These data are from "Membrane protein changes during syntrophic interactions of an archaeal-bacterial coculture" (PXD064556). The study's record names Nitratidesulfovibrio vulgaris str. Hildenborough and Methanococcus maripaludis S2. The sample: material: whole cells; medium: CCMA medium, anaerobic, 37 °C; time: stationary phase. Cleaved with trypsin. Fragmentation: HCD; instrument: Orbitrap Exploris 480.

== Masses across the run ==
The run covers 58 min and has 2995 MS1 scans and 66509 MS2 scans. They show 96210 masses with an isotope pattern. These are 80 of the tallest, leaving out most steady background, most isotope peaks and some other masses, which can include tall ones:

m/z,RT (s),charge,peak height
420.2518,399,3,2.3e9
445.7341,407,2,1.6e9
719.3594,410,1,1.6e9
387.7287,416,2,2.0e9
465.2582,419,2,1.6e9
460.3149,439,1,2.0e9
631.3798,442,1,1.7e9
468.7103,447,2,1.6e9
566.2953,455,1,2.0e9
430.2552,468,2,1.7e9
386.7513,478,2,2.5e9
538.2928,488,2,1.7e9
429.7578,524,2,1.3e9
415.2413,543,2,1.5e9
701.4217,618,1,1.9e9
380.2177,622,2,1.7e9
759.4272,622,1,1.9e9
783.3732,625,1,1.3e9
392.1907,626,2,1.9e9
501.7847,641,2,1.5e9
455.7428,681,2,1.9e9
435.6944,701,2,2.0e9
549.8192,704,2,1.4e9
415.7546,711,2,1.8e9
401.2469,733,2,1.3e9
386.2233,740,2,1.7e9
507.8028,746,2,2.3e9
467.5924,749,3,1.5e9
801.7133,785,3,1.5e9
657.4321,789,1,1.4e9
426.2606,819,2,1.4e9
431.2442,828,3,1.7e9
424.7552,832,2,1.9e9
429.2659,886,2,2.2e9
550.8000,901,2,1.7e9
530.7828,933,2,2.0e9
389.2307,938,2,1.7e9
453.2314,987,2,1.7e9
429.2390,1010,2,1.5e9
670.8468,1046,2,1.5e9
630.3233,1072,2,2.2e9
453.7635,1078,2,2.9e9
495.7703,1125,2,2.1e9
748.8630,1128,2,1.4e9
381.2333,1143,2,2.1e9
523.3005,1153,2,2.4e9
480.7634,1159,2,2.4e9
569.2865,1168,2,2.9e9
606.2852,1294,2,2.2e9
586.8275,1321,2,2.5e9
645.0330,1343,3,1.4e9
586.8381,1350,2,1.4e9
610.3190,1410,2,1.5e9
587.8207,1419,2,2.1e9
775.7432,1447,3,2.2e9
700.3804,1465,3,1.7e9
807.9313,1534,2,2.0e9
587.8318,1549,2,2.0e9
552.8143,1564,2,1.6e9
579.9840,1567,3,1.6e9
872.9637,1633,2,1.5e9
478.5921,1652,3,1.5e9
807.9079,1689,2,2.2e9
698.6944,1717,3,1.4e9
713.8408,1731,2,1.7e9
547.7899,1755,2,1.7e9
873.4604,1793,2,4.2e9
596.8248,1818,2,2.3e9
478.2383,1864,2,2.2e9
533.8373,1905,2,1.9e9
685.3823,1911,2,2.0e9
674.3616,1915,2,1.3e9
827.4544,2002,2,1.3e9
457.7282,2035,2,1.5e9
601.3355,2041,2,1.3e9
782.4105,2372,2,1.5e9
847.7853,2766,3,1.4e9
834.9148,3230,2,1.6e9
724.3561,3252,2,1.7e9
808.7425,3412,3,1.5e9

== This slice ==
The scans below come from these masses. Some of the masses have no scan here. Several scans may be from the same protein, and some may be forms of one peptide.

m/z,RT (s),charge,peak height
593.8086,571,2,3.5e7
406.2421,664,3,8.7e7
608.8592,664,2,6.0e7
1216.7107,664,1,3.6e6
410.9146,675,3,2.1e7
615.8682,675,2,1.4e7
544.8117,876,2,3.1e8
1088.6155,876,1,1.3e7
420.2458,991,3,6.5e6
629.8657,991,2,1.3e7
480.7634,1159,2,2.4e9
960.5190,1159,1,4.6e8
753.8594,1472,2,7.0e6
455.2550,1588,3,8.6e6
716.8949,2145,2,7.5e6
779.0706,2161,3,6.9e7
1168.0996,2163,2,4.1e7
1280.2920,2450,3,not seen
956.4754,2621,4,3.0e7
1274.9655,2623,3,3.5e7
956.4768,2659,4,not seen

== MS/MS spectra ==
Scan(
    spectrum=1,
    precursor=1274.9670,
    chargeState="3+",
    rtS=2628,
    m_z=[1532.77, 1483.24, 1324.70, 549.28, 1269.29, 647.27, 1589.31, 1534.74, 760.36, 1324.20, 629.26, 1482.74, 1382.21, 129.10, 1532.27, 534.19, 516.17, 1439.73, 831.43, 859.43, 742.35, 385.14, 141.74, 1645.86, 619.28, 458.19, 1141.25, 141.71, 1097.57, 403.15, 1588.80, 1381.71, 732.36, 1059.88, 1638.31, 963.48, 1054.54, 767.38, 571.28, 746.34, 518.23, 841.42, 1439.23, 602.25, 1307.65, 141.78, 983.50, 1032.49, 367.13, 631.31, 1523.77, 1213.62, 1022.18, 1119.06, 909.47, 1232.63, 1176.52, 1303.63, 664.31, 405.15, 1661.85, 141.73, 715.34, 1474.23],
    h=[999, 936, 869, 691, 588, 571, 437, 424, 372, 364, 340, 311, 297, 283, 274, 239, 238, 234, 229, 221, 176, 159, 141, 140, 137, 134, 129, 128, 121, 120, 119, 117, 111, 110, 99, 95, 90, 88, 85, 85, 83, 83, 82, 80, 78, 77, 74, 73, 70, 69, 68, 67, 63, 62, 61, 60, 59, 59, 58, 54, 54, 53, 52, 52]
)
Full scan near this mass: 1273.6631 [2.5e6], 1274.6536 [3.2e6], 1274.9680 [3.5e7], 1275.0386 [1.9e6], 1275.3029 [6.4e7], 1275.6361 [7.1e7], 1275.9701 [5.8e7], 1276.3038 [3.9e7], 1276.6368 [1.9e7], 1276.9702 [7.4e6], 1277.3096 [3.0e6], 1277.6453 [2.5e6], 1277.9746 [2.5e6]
Suggested sequence: EGSEMLIVSDDPSKVEAAFGVKPEGTSVWLDGVMSR [90%]
Fragment matches:
b4-H2O: 385.14
b4: 403.15
int. GSEM: 405.15
b5-H2O: 516.17
b5: 534.19
y5: 549.28
int. PEGTSV: 571.28
a6: 619.28
b6-H2O: 629.26
b6: 647.27
y6: 664.31
a7: 732.36
b7-H2O: 742.35
b7: 760.36
y14 2+: 767.38
y15 2+: 831.43
b8-H2O: 841.42
b8: 859.43
y17 2+: 909.47
y8: 963.48
b11: 1176.52
p-NH3 3+: 1269.29
y12: 1307.65
y25 2+: 1324.20
y25 2+ isotope: 1324.70
y26 2+: 1381.71
y26 2+ isotope: 1382.21
y28 2+: 1482.74
y28 2+ isotope: 1483.24
y29 2+: 1532.27
y30 2+: 1588.80
y15: 1661.85

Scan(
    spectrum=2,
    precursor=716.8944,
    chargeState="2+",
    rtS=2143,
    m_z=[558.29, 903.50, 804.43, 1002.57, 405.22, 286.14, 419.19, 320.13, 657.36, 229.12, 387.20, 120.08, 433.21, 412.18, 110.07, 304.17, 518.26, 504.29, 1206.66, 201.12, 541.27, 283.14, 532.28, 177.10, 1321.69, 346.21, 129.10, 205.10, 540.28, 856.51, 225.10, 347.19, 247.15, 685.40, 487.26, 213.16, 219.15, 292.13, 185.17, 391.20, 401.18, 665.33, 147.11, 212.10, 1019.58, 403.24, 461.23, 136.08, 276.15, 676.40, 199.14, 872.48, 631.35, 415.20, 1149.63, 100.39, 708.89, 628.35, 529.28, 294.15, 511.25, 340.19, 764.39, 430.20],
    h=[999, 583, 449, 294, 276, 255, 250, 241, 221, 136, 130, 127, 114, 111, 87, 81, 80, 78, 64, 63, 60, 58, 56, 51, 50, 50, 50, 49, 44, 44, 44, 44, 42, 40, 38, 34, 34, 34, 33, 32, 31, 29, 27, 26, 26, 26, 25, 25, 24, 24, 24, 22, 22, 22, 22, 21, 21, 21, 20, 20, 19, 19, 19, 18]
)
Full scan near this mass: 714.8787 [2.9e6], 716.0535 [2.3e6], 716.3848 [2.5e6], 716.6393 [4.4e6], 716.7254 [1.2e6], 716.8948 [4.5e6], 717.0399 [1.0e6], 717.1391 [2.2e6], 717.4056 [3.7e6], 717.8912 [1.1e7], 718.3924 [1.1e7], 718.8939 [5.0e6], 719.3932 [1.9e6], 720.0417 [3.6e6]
Suggested sequence: HSVFLLLTDIM(+15.99)K [40%] or none of these [60%]
Fragment matches:
Imm-H: 110.07
Imm-F: 120.08
y1-H2O: 129.10
y1: 147.11
b2: 225.10
y2: 294.15
Likely interfering peptide: IDGFVVFVPNAEK/2 at m/z 717.89, with b2 229.12, b3 286.14, y3 347.19, b4 433.21, y4 461.23, b5 532.28, y5 558.29, y6 657.36, y7 804.43, y8 903.50, y9 1002.57, y10 1149.63, y12 1321.69

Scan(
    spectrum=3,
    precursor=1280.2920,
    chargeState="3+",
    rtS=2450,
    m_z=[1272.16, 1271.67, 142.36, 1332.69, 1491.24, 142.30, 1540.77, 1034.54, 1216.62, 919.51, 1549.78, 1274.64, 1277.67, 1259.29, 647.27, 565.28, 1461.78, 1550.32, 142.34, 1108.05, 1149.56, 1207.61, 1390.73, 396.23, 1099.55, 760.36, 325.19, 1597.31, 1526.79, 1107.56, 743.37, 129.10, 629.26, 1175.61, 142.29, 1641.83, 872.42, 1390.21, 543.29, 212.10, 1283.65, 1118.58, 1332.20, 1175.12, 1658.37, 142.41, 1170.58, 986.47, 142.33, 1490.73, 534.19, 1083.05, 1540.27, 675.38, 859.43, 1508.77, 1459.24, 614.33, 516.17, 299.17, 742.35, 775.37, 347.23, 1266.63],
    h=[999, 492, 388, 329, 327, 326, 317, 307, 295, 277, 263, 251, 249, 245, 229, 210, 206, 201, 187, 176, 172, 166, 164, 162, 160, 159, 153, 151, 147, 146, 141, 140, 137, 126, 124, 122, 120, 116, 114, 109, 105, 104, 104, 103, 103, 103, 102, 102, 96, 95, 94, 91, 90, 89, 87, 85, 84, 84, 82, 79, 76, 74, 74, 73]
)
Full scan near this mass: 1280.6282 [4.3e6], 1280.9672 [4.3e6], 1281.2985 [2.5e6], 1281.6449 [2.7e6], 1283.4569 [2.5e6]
Compared with scan 1, this peptide measures about 15.97 Da heavier. Recurring here: scan 1's b5, b6, b7 and b8. Moved by the same mass, divided by the ion's charge: that scan's y14 2+ to 775.37, y25 2+ to 1332.20, y28 2+ to 1490.73, y29 2+ to 1540.27.
Suggested sequence: EGSEMLIVSDDPSKVEAAFGVKPEGTSVWLDGVM(+15.99)SR [90%]
Fragment matches:
b5: 534.19
y5: 565.28
b6-H2O: 629.26
b6: 647.27
b7-H2O: 742.35
y14-CH4SO 2+: 743.37
b7: 760.36
y14 2+: 775.37
b8: 859.43
y11: 1266.63
y24 2+: 1283.65
y25 2+: 1332.20
y28 2+: 1490.73
y28 2+ isotope: 1491.24
y29 2+: 1540.27
y29 2+ isotope: 1540.77

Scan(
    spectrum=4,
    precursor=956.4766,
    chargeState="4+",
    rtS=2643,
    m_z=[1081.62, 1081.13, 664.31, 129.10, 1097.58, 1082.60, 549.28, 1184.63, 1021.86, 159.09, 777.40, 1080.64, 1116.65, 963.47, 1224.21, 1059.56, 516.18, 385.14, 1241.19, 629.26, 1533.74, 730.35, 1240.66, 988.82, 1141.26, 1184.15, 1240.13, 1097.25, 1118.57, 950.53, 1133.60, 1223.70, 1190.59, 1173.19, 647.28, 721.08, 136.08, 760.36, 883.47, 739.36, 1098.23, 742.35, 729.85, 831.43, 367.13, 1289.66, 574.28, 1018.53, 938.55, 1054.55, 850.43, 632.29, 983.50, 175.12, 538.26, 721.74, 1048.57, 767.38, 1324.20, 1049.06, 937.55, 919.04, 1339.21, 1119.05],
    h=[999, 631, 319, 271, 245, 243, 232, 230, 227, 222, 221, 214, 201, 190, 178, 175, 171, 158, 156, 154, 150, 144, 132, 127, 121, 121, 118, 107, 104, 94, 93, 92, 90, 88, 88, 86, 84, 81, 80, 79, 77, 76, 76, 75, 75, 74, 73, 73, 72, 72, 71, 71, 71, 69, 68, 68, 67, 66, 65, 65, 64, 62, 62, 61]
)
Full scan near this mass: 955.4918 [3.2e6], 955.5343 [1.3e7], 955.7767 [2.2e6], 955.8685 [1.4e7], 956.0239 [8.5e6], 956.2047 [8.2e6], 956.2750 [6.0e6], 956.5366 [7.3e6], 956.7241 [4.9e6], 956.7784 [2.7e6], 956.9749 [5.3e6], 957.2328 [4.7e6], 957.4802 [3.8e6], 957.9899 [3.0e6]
The same neutral mass as scan 1, at another charge and at about the same time. Recurring here: that scan's b6, b7, y5, y6, y8, y14 2+, y15 2+ and y25 2+.
Suggested sequence: EGSEMLIVSDDPSKVEAAFGVKPEGTSVWLDGVMSR [90%]
Fragment matches:
Imm-W: 159.09
y1: 175.12
b4-H2O: 385.14
b5-H2O: 516.18
y5: 549.28
b6-H2O: 629.26
b6: 647.28
y6: 664.31
b7-H2O: 742.35
b7: 760.36
y14 2+: 767.38
y7: 777.40
y15 2+: 831.43
y8: 963.47
y28 3+: 988.82
y19 2+: 1018.53
y29 3+: 1021.86
y30 3+: 1059.56
y31 3+: 1097.25
y31 3+ isotope: 1097.58
y21 2+: 1118.57
y12-H2O: 1289.66
y25 2+: 1324.20
y14: 1533.74

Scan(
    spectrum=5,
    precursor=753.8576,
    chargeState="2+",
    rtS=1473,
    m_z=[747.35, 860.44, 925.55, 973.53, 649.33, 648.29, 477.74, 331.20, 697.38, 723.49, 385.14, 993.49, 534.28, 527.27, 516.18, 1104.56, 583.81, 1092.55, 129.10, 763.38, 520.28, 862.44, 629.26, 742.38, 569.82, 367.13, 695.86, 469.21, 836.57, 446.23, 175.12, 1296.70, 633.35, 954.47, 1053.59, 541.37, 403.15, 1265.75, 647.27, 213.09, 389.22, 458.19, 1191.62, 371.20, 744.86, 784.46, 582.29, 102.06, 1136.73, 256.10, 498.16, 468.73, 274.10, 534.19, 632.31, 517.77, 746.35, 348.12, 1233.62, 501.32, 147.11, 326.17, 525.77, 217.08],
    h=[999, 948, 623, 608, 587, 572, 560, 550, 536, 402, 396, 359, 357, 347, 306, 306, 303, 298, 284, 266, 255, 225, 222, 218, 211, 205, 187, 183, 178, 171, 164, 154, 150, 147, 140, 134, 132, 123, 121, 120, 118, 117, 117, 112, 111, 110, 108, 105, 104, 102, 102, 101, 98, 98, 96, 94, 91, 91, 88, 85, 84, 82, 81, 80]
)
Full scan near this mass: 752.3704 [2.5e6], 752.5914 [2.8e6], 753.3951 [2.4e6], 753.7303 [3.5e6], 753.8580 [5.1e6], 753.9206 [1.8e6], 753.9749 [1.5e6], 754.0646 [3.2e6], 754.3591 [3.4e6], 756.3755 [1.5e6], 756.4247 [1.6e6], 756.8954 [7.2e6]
Against scan 1, the neutral mass is about 2316.18 Da lighter. The peaks in common include scan 1's b4, b5 and b6.
Suggested sequence: EGSEMLIVSDDPSK [99%]
Fragment matches:
a1: 102.06
y1-H2O: 129.10
y1: 147.11
b3-H2O: 256.10
b3: 274.10
y3: 331.20
int. SEM: 348.12
b4-H2O: 385.14
b4: 403.15
y4: 446.23
b5-H2O: 516.18
b5: 534.19
b6-H2O: 629.26
b6: 647.27
y6: 648.29
p-H2O 2+: 744.86
y7: 747.35
y8: 860.44
y9: 973.53
y10: 1104.56
y11: 1233.62

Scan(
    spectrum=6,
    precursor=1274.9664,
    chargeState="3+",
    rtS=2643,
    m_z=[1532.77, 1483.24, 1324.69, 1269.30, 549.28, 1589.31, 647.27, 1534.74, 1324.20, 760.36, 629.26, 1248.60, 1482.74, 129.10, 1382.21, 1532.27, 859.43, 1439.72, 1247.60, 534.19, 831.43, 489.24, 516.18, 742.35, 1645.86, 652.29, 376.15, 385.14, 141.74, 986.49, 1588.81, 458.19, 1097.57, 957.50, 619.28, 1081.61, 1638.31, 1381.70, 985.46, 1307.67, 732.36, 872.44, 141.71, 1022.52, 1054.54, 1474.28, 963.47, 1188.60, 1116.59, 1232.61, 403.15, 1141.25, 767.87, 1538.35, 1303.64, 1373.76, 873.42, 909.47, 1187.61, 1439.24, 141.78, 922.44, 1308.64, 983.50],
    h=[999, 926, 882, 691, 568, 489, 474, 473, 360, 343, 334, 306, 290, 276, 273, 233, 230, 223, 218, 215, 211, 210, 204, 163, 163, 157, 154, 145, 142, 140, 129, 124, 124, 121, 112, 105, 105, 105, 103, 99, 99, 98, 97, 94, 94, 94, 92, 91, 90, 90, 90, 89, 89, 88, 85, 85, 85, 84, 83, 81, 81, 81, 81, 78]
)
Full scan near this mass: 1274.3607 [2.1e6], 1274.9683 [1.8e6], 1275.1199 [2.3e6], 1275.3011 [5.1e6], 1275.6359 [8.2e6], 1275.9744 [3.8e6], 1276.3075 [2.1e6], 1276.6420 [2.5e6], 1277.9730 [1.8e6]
The same neutral mass as scan 4, in a different charge state and at about the same time. Shared peaks include that scan's b6, b7, y5, y8, y15 2+ and y25 2+.
Suggested sequence: EGSEMLIVSDDPSKVEAAFGVKPEGTSVWLDGVMSR [90%]
Fragment matches:
b4-H2O: 385.14
b4: 403.15
b5-H2O: 516.18
b5: 534.19
y5: 549.28
a6: 619.28
b6-H2O: 629.26
b6: 647.27
b7-H2O: 742.35
b7: 760.36
y15 2+: 831.43
b8: 859.43
y16-NH3 2+: 872.44
y17 2+: 909.47
y8: 963.47
y11-H2O: 1232.61
p-NH3 3+: 1269.30
y12: 1307.67
y25 2+: 1324.20
y25 2+ isotope: 1324.69
y26 2+: 1381.70
y26 2+ isotope: 1382.21
y28 2+: 1482.74
y28 2+ isotope: 1483.24
y29 2+: 1532.27
y30 2+: 1588.81

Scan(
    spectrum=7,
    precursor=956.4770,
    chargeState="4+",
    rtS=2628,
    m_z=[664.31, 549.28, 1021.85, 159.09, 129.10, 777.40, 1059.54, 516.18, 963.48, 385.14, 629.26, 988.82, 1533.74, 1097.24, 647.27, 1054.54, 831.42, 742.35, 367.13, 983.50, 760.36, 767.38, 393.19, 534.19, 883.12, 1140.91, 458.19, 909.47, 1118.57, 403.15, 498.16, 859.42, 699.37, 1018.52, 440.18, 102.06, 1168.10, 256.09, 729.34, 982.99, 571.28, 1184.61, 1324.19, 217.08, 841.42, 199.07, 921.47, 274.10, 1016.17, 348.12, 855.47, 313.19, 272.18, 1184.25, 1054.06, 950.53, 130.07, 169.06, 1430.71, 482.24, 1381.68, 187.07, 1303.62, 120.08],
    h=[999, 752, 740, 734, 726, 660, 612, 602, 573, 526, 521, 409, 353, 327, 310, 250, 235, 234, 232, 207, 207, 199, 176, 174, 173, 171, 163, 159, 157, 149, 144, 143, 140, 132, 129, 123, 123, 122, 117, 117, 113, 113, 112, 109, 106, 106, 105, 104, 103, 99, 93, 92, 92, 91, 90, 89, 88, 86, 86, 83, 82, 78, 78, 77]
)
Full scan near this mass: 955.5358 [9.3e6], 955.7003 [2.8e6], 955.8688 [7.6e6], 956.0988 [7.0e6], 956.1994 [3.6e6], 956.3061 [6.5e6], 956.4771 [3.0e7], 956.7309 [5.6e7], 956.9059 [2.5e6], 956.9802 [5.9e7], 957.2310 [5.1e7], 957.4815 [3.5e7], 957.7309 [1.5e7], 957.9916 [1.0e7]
The same neutral mass as scan 1, in a different charge state and at about the same time. Shared peaks include scan 1's b8, y5, y6, y8, y14 2+, y15 2+, y17 2+ and y25 2+.
Suggested sequence: EGSEMLIVSDDPSKVEAAFGVKPEGTSVWLDGVMSR [99%]
Fragment matches:
a1: 102.06
Imm-F: 120.08
Imm-W: 159.09
b2-H2O: 169.06
b2: 187.07
int. SE-H2O: 199.07
int. SE: 217.08
b3-H2O: 256.09
b3: 274.10
int. PSK: 313.19
int. SEM: 348.12
b4-H2O: 385.14
y3: 393.19
b4: 403.15
y8 2+: 482.24
b5-H2O: 516.18
b5: 534.19
y5: 549.28
int. PEGTSV: 571.28
b6-H2O: 629.26
b6: 647.27
y6: 664.31
b7-H2O: 742.35
b7: 760.36
y14 2+: 767.38
y7: 777.40
y15 2+: 831.42
b8-H2O: 841.42
b8: 859.42
y25 3+: 883.12
y17 2+: 909.47
y26 3+: 921.47
y8: 963.48
y28 3+: 988.82
b29 3+: 1016.17
y19 2+: 1018.52
y29 3+: 1021.85
y30 3+: 1059.54
y31 3+: 1097.24
y21 2+: 1118.57
y32 3+: 1140.91
y22 2+: 1168.10
y25 2+: 1324.19
b28 2+: 1430.71
y14: 1533.74

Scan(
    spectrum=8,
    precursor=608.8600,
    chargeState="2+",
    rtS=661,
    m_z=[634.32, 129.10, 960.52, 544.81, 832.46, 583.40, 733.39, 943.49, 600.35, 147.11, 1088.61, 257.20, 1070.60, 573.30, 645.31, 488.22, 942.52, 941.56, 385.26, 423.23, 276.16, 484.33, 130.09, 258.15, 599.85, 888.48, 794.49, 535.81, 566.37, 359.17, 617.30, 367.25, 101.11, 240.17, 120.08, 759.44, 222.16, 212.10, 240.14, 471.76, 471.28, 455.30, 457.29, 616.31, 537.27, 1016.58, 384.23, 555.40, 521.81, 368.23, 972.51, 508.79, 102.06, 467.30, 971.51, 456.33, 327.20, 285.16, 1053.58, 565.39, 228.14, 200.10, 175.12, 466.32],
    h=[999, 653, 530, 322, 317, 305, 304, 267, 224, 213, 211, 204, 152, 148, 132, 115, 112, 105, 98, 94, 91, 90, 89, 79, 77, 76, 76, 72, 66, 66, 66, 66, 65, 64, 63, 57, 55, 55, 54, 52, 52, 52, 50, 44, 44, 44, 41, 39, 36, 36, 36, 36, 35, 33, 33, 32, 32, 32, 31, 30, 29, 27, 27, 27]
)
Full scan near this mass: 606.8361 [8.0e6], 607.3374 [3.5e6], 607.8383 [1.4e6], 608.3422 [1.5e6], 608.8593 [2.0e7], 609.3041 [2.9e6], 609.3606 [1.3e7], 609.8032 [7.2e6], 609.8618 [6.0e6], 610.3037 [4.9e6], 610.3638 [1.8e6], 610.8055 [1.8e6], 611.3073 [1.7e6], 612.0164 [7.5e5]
Suggested sequence: KKQVVPNFEK [99%]
Fragment matches:
a1: 101.11
Imm-E: 102.06
Imm-F: 120.08
y1-H2O: 129.10
y1-NH3: 130.09
y1: 147.11
int. PN: 212.10
int. QV: 228.14
b2-NH3: 240.17
b2: 257.20
y2-H2O: 258.15
y2: 276.16
int. QVV: 327.20
int. PNF: 359.17
b3-H2O: 367.25
b3-NH3: 368.23
b3: 385.26
y3: 423.23
int. KQVV: 455.30
a4: 456.33
b4-H2O: 466.32
b4-NH3: 467.30
b8 2+: 471.28
y8-H2O 2+: 471.76
b4: 484.33
int. PNFE: 488.22
b9 2+: 535.81
y4: 537.27
y9 2+: 544.81
a5: 555.40
b5-NH3: 566.37
b5: 583.40
p-H2O 2+: 599.85
p-NH3 2+: 600.35
y5-H2O: 616.31
y5-NH3: 617.30
y5: 634.32
y6: 733.39
b7: 794.49
y7: 832.46
b8: 941.56
y8-NH3: 943.49
y8: 960.52
b9-NH3: 1053.58
b9: 1070.60
y9: 1088.61

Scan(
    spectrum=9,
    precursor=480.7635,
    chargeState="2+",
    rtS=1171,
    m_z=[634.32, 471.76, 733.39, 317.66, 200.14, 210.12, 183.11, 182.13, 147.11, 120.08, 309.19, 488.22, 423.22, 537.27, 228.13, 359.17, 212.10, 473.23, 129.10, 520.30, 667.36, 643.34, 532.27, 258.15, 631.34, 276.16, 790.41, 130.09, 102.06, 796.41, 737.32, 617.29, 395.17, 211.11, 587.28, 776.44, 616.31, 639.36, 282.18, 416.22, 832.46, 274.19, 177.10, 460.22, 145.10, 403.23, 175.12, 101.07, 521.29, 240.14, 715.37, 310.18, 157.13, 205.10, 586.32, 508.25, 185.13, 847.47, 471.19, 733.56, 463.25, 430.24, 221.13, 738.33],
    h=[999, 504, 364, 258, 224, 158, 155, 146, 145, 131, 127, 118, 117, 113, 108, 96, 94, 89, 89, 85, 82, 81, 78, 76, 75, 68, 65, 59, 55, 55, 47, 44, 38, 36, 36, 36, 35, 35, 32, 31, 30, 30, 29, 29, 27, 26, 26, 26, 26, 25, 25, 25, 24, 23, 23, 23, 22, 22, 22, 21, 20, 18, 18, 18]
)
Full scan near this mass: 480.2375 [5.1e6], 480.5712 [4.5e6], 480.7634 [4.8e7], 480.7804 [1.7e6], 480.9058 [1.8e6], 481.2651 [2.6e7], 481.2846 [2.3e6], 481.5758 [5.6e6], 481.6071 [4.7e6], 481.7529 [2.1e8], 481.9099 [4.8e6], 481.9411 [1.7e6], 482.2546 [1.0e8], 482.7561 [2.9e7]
Compared with scan 8, this peptide measures about 256.19 Da lighter. The peaks in common include scan 8's y1, y2, y3, y4, y5, y6 and y7. Moved by the same mass: scan 8's b4 to 228.13 (b2 here).
Suggested sequence: QVVPNFEK [99%]
Fragment matches:
a1: 101.07
Imm-E: 102.06
Imm-F: 120.08
y1-H2O: 129.10
y1-NH3: 130.09
y1: 147.11
a2: 200.14
b2-H2O: 210.12
b2-NH3: 211.11
int. PN: 212.10
b2: 228.13
y2-H2O: 258.15
y2: 276.16
b3-H2O: 309.19
b3-NH3: 310.18
y5 2+: 317.66
int. PNF: 359.17
y3: 423.22
p-H2O 2+: 471.76
int. PNFE: 488.22
y4: 537.27
y5-H2O: 616.31
y5-NH3: 617.29
y5: 634.32
b6-H2O: 667.36
y6: 733.39
b7-H2O: 796.41
y7: 832.46
Likely interfering peptide: AHDAINDAVEEVR/3 at m/z 480.24, with y1 175.12, y2 274.19, b4 395.17, y3 403.23, b5 508.25, y4 532.27, y5 631.34

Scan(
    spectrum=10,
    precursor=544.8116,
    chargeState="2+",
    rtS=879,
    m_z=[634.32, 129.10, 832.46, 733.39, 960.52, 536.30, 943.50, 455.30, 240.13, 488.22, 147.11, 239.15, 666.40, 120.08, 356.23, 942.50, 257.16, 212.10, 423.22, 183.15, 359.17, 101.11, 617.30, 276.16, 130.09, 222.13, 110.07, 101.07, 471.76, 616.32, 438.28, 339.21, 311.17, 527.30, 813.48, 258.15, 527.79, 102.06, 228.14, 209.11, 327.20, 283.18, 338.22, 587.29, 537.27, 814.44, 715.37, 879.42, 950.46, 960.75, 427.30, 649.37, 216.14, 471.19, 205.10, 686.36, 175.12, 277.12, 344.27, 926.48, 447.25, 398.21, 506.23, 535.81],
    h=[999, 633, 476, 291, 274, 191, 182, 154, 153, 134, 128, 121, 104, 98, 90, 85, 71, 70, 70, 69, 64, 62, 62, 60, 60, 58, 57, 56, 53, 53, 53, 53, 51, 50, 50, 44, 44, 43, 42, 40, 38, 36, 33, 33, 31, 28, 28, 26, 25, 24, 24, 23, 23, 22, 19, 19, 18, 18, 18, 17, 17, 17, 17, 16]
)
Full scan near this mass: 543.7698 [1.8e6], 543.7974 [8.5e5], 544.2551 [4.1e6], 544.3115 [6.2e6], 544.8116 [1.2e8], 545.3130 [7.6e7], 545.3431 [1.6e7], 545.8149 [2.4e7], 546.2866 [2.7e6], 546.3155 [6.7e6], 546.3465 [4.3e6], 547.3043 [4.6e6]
Relative to scan 9, the neutral mass is about 128.10 Da heavier. The peaks in common include scan 9's y1, y2, y3, y4, y5, y6 and y7. Shifted by that mass: scan 9's b2 to 356.23 (b3 here).
Suggested sequence: KQVVPNFEK [99%]
Fragment matches:
Imm-Q: 101.07
a1: 101.11
Imm-E: 102.06
Imm-F: 120.08
y1-H2O: 129.10
y1-NH3: 130.09
y1: 147.11
int. PN: 212.10
int. QV: 228.14
b2-H2O: 239.15
b2-NH3: 240.13
b2: 257.16
y2-H2O: 258.15
y2: 276.16
int. VPN: 311.17
int. QVV: 327.20
b3-H2O: 338.22
b3-NH3: 339.21
b3: 356.23
int. PNF: 359.17
y3: 423.22
a4: 427.30
b4-NH3: 438.28
b4: 455.30
b8 2+: 471.76
int. PNFE: 488.22
p-H2O 2+: 535.81
p-NH3 2+: 536.30
y4: 537.27
y5-H2O: 616.32
y5-NH3: 617.30
y5: 634.32
b6-NH3: 649.37
b6: 666.40
y6-H2O: 715.37
y6: 733.39
y7-H2O: 814.44
y7: 832.46
b8: 942.50
y8-NH3: 943.50
y8: 960.52

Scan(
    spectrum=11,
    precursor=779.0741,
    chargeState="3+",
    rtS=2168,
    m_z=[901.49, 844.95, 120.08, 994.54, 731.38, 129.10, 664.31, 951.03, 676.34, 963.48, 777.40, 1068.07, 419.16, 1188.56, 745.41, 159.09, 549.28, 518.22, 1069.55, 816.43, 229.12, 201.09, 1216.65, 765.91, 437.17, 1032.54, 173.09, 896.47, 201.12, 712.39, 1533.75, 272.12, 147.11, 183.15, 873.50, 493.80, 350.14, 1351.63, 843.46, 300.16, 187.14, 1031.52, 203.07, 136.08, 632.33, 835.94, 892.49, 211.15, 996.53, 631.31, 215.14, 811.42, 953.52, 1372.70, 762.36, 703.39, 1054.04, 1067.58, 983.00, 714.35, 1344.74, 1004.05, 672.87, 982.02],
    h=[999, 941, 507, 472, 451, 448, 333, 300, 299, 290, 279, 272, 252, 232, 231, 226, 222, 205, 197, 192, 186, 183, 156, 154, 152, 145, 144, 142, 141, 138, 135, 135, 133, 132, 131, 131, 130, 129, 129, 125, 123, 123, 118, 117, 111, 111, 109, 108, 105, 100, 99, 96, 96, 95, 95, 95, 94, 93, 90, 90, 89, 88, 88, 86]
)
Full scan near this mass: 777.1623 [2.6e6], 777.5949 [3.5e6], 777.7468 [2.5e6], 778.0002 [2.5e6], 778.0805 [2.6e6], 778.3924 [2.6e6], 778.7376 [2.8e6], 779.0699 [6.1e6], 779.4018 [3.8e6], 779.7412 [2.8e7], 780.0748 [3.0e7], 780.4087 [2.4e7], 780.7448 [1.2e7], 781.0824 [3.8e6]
Compared with scan 4, this peptide measures about 1487.68 Da lighter. The peaks in common include that scan's y5, y6, y7, y8 and y14.
Suggested sequence: VEAAFGVKPEGTSVWLDGVMSR [90%]
Fragment matches:
Imm-F: 120.08
Imm-W: 159.09
a2: 201.12
b2: 229.12
int. EAA: 272.12
b3: 300.16
y5: 549.28
y6: 664.31
y7: 777.40
y8: 963.48
y18 2+: 983.00
y20 2+: 1054.04
y14: 1533.75
Likely interfering peptide: SDFSVIGTWKDDIKIDAEAVK/3 at m/z 779.74, with y1 147.11, b2 203.07, b3 350.14, b4 437.17, y6 632.33, y7 745.41, y8 873.50, y11 1216.65, y12 1344.74, b12 1351.63

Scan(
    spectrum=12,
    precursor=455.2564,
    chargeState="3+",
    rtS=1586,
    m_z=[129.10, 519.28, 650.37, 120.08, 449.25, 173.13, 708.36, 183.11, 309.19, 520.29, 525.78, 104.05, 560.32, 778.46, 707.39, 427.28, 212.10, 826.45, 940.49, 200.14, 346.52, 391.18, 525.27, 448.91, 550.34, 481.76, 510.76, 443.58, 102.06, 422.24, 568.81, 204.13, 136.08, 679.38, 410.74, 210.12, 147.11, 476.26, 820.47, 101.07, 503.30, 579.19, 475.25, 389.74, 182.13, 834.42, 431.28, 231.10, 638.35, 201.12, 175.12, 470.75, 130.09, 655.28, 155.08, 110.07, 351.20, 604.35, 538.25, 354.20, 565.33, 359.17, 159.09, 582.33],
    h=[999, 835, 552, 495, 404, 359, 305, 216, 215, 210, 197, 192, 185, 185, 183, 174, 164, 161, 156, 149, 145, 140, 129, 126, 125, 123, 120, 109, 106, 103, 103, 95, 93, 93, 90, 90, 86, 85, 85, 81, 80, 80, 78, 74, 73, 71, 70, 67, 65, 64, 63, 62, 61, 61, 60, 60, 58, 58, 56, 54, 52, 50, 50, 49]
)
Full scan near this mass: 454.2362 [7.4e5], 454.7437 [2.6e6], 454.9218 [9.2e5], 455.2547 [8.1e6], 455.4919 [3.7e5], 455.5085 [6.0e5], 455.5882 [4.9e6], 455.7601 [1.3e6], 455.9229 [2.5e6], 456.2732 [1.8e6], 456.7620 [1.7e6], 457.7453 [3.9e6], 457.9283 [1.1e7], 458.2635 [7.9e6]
Against scan 9, the neutral mass is about 403.23 Da heavier. Moved by the same mass, divided by the ion's charge: scan 9's y1 to 550.34 (y5 here), y2 to 679.38 (y6 here), y3 to 826.45 (y7 here), y4 to 940.49 (y8 here), y5 2+ to 519.28 (y9 2+ here).
Suggested sequence: QVVPNFEKAFKG [90%]
Fragment matches:
a1: 101.07
Imm-E: 102.06
Imm-F: 120.08
a2: 200.14
y2: 204.13
b2-H2O: 210.12
b3-H2O: 309.19
y9 3+: 346.52
y3: 351.20
int. PNF: 359.17
y4: 422.24
p-H2O 3+: 449.25
y8 2+: 470.75
y9-NH3 2+: 510.76
y9 2+: 519.28
b5-H2O: 520.29
y5: 550.34
y10 2+: 568.81
y6: 679.38
y7: 826.45
y8: 940.49

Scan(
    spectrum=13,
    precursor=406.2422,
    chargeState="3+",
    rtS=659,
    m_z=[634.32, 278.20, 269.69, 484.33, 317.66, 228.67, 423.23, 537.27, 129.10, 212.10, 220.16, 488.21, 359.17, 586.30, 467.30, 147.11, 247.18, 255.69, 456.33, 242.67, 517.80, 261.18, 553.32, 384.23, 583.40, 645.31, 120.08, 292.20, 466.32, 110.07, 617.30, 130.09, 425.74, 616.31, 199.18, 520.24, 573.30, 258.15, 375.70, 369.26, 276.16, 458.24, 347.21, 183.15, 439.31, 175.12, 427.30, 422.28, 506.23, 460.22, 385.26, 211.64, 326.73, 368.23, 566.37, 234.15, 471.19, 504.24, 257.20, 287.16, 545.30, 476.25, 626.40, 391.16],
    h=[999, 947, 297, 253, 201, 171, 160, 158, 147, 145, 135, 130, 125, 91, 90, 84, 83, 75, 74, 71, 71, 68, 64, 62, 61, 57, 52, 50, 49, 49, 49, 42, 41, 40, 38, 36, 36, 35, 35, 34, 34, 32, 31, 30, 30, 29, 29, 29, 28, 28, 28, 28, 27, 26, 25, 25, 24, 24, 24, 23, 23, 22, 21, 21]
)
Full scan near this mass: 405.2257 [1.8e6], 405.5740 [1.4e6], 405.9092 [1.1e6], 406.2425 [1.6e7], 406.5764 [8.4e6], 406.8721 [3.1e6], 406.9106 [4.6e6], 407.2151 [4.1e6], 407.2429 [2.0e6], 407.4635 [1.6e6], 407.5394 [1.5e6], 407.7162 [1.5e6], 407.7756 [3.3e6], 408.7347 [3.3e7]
The same neutral mass as scan 8, at another charge and at about the same time. Recurring here: that scan's b2, b4, b5, y1, y2, y3, y4 and y5.
Suggested sequence: KKQVVPNFEK [99%]
Fragment matches:
Imm-F: 120.08
b2 2+: 129.10
y1-NH3: 130.09
y1: 147.11
int. PN: 212.10
b4-NH3 2+: 234.15
b4 2+: 242.67
b2: 257.20
y2-H2O: 258.15
y2: 276.16
b5 2+: 292.20
y5 2+: 317.66
int. PNF: 359.17
b3-NH3: 368.23
int. NFE: 391.16
y3: 423.23
a4: 456.33
b4-H2O: 466.32
b4-NH3: 467.30
b4: 484.33
int. PNFE: 488.21
y4-NH3: 520.24
y4: 537.27
b5-NH3: 566.37
b5: 583.40
y5-H2O: 616.31
y5-NH3: 617.30
y5: 634.32

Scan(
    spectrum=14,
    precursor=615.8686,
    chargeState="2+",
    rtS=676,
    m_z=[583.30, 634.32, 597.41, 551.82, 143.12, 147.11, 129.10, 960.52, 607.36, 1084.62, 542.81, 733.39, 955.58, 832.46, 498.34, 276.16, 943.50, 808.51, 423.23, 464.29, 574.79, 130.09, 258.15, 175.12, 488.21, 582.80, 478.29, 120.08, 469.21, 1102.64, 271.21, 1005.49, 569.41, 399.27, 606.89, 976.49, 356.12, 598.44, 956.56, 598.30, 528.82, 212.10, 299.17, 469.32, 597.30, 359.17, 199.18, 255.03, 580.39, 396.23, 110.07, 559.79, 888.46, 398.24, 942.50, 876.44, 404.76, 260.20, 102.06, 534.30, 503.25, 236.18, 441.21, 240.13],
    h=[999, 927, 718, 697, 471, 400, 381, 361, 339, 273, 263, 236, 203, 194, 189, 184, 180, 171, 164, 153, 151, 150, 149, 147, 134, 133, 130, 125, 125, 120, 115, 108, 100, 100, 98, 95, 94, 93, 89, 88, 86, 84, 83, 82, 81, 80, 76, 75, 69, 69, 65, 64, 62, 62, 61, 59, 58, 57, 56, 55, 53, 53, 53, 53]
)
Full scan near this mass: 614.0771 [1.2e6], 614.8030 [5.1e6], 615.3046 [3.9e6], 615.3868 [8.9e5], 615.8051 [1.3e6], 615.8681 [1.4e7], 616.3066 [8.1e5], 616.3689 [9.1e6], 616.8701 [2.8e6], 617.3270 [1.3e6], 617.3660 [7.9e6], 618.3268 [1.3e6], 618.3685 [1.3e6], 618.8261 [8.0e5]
Relative to scan 8, this peptide measures about 14.02 Da heavier. The peaks in common include that scan's y1, y2, y3, y5, y6, y7 and y8. Shifted by that mass: that scan's b2 to 271.21, b3 to 399.27, b4 to 498.34, b5 to 597.41, b7 to 808.51.
Suggested sequence: KK(+14.02)QVVPNFEK [85%] or none of these [15%]
Fragment matches:
Imm-E: 102.06
Imm-F: 120.08
y1-H2O: 129.10
y1-NH3: 130.09
y1: 147.11
int. PN: 212.10
y2-H2O: 258.15
b2: 271.21
y2: 276.16
int. PNF: 359.17
b3: 399.27
b7 2+: 404.76
y3: 423.23
int. K(+14.02)QVV: 469.32
b8 2+: 478.29
int. PNFE: 488.21
b4: 498.34
b9-NH3 2+: 534.30
b9 2+: 542.81
y9 2+: 551.82
a5: 569.41
b5-NH3: 580.39
b5: 597.41
y5: 634.32
y6: 733.39
b7: 808.51
y7: 832.46
y8-H2O: 942.50
y8-NH3: 943.50
b8: 955.58
y8: 960.52
b9: 1084.62
y9: 1102.64

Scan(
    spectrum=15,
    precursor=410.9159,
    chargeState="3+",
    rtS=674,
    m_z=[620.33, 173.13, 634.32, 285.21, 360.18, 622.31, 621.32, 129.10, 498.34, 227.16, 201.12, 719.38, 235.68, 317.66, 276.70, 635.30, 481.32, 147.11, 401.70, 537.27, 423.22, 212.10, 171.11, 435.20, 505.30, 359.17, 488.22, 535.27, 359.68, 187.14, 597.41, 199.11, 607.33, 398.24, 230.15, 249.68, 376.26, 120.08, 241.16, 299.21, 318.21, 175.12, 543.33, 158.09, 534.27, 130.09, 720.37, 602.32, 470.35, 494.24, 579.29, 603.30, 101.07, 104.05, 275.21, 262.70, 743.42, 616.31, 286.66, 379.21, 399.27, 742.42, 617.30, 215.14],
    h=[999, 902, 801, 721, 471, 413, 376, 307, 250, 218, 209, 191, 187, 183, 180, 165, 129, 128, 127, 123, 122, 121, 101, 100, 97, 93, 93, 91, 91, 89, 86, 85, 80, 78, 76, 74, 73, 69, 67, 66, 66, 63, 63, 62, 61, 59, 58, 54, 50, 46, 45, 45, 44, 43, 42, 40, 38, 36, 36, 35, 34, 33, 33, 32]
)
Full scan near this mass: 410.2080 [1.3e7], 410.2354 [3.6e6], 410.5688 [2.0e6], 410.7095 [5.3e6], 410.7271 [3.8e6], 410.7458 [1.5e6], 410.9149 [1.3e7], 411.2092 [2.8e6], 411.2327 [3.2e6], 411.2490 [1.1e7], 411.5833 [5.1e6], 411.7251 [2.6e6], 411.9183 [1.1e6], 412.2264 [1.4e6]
The same neutral mass as scan 14, at another charge and at about the same time. The peaks in common include that scan's b3, b4, b5, y1, y3 and y5.
Suggested sequence: KK(+14.02)QVVPNFEK [70%] or K(+14.02)KQVVPNFEK [20%]
These differ only in where the modification sits.
Fragment matches, assuming the first:
Imm-Q: 101.07
Imm-F: 120.08
y1-H2O: 129.10
y1-NH3: 130.09
y1: 147.11
b4-NH3 2+: 241.16
b4 2+: 249.68
b5 2+: 299.21
y5 2+: 317.66
int. PNF: 359.17
b3: 399.27
y3: 423.22
a4: 470.35
b4-NH3: 481.32
int. PNFE: 488.22
b4: 498.34
y4: 537.27
b5: 597.41
y5-H2O: 616.31
y5-NH3: 617.30
y5: 634.32

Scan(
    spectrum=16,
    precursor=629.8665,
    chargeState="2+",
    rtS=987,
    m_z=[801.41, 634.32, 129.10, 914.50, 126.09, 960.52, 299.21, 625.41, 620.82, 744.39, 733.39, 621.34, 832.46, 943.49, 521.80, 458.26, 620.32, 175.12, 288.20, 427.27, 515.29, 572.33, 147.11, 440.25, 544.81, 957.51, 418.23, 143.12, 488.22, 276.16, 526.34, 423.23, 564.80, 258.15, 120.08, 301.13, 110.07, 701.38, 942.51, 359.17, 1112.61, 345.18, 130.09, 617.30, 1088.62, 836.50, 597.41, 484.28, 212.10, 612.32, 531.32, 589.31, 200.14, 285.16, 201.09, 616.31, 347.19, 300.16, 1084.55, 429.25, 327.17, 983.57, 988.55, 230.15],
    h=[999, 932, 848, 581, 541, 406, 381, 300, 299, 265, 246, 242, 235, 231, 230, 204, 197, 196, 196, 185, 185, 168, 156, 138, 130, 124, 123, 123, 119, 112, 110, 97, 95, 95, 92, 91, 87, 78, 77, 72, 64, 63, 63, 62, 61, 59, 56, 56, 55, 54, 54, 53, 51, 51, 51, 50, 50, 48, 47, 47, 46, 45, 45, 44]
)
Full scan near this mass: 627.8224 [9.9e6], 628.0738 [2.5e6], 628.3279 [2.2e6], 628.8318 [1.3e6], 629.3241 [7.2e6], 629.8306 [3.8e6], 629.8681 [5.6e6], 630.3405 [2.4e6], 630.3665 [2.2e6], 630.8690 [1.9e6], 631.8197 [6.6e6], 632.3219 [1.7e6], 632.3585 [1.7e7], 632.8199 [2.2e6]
Relative to scan 8, this peptide measures about 42.01 Da heavier. Shared peaks include scan 8's y2, y3, y5, y6, y7, y8, y9 and y9 2+. Moved by the same mass: that scan's b2 to 299.21, b3 to 427.27, b4 to 526.34, b5 to 625.41, b7 to 836.50.
Suggested sequence: K(+42.01)KQVVPNFEK [98%]
Fragment matches:
Imm-F: 120.08
Imm-K(ac)-NH3: 126.09
y1-H2O: 129.10
y1-NH3: 130.09
a1: 143.12
y1: 147.11
y2-H2O: 258.15
y2: 276.16
b2: 299.21
int. PNF: 359.17
y3: 423.23
b3: 427.27
int. PNFE: 488.22
b4: 526.34
y9 2+: 544.81
a5: 597.41
y5-H2O: 616.31
y5-NH3: 617.30
b5: 625.41
y5: 634.32
y6: 733.39
y7: 832.46
b7: 836.50
y8-H2O: 942.51
y8-NH3: 943.49
y8: 960.52
b8: 983.57
y9: 1088.62
b9: 1112.61

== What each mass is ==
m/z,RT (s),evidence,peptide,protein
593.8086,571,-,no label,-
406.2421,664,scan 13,KKQVVPNFEK,ppaC
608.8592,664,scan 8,KKQVVPNFEK,ppaC
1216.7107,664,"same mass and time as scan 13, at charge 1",KKQVVPNFEK,ppaC
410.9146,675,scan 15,KK(+14.02)QVVPNFEK (site uncertain),ppaC
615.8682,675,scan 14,KK(+14.02)QVVPNFEK,ppaC
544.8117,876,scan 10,KQVVPNFEK,ppaC
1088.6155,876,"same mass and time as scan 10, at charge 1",KQVVPNFEK,ppaC
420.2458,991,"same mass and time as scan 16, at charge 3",K(+42.01)KQVVPNFEK,ppaC
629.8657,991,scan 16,K(+42.01)KQVVPNFEK,ppaC
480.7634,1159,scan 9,QVVPNFEK,ppaC
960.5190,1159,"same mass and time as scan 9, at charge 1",QVVPNFEK,ppaC
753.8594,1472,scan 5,EGSEMLIVSDDPSK,ppaC
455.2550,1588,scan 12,QVVPNFEKAFKG,ppaC
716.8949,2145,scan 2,HSVFLLLTDIM(+15.99)K (only a guess),"ppaC, if the peptide is right"
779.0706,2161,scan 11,VEAAFGVKPEGTSVWLDGVMSR,ppaC
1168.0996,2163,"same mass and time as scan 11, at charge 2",VEAAFGVKPEGTSVWLDGVMSR,ppaC
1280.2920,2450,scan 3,EGSEMLIVSDDPSKVEAAFGVKPEGTSVWLDGVM(+15.99)SR,ppaC
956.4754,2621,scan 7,EGSEMLIVSDDPSKVEAAFGVKPEGTSVWLDGVMSR,ppaC
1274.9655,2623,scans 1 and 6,EGSEMLIVSDDPSKVEAAFGVKPEGTSVWLDGVMSR,ppaC
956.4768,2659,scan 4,EGSEMLIVSDDPSKVEAAFGVKPEGTSVWLDGVMSR,ppaC

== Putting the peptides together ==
- Scans 1, 3, 4, 5, 6, 7, 8, 9, 10, 11, 12, 13, 14, 15 and 16: 7 peptides of inorganic diphosphatase (ppaC, Q72BJ9, Nitratidesulfovibrio vulgaris). These scans cover residues 257-306 of its 306 residues. Scan 2 may belong here too.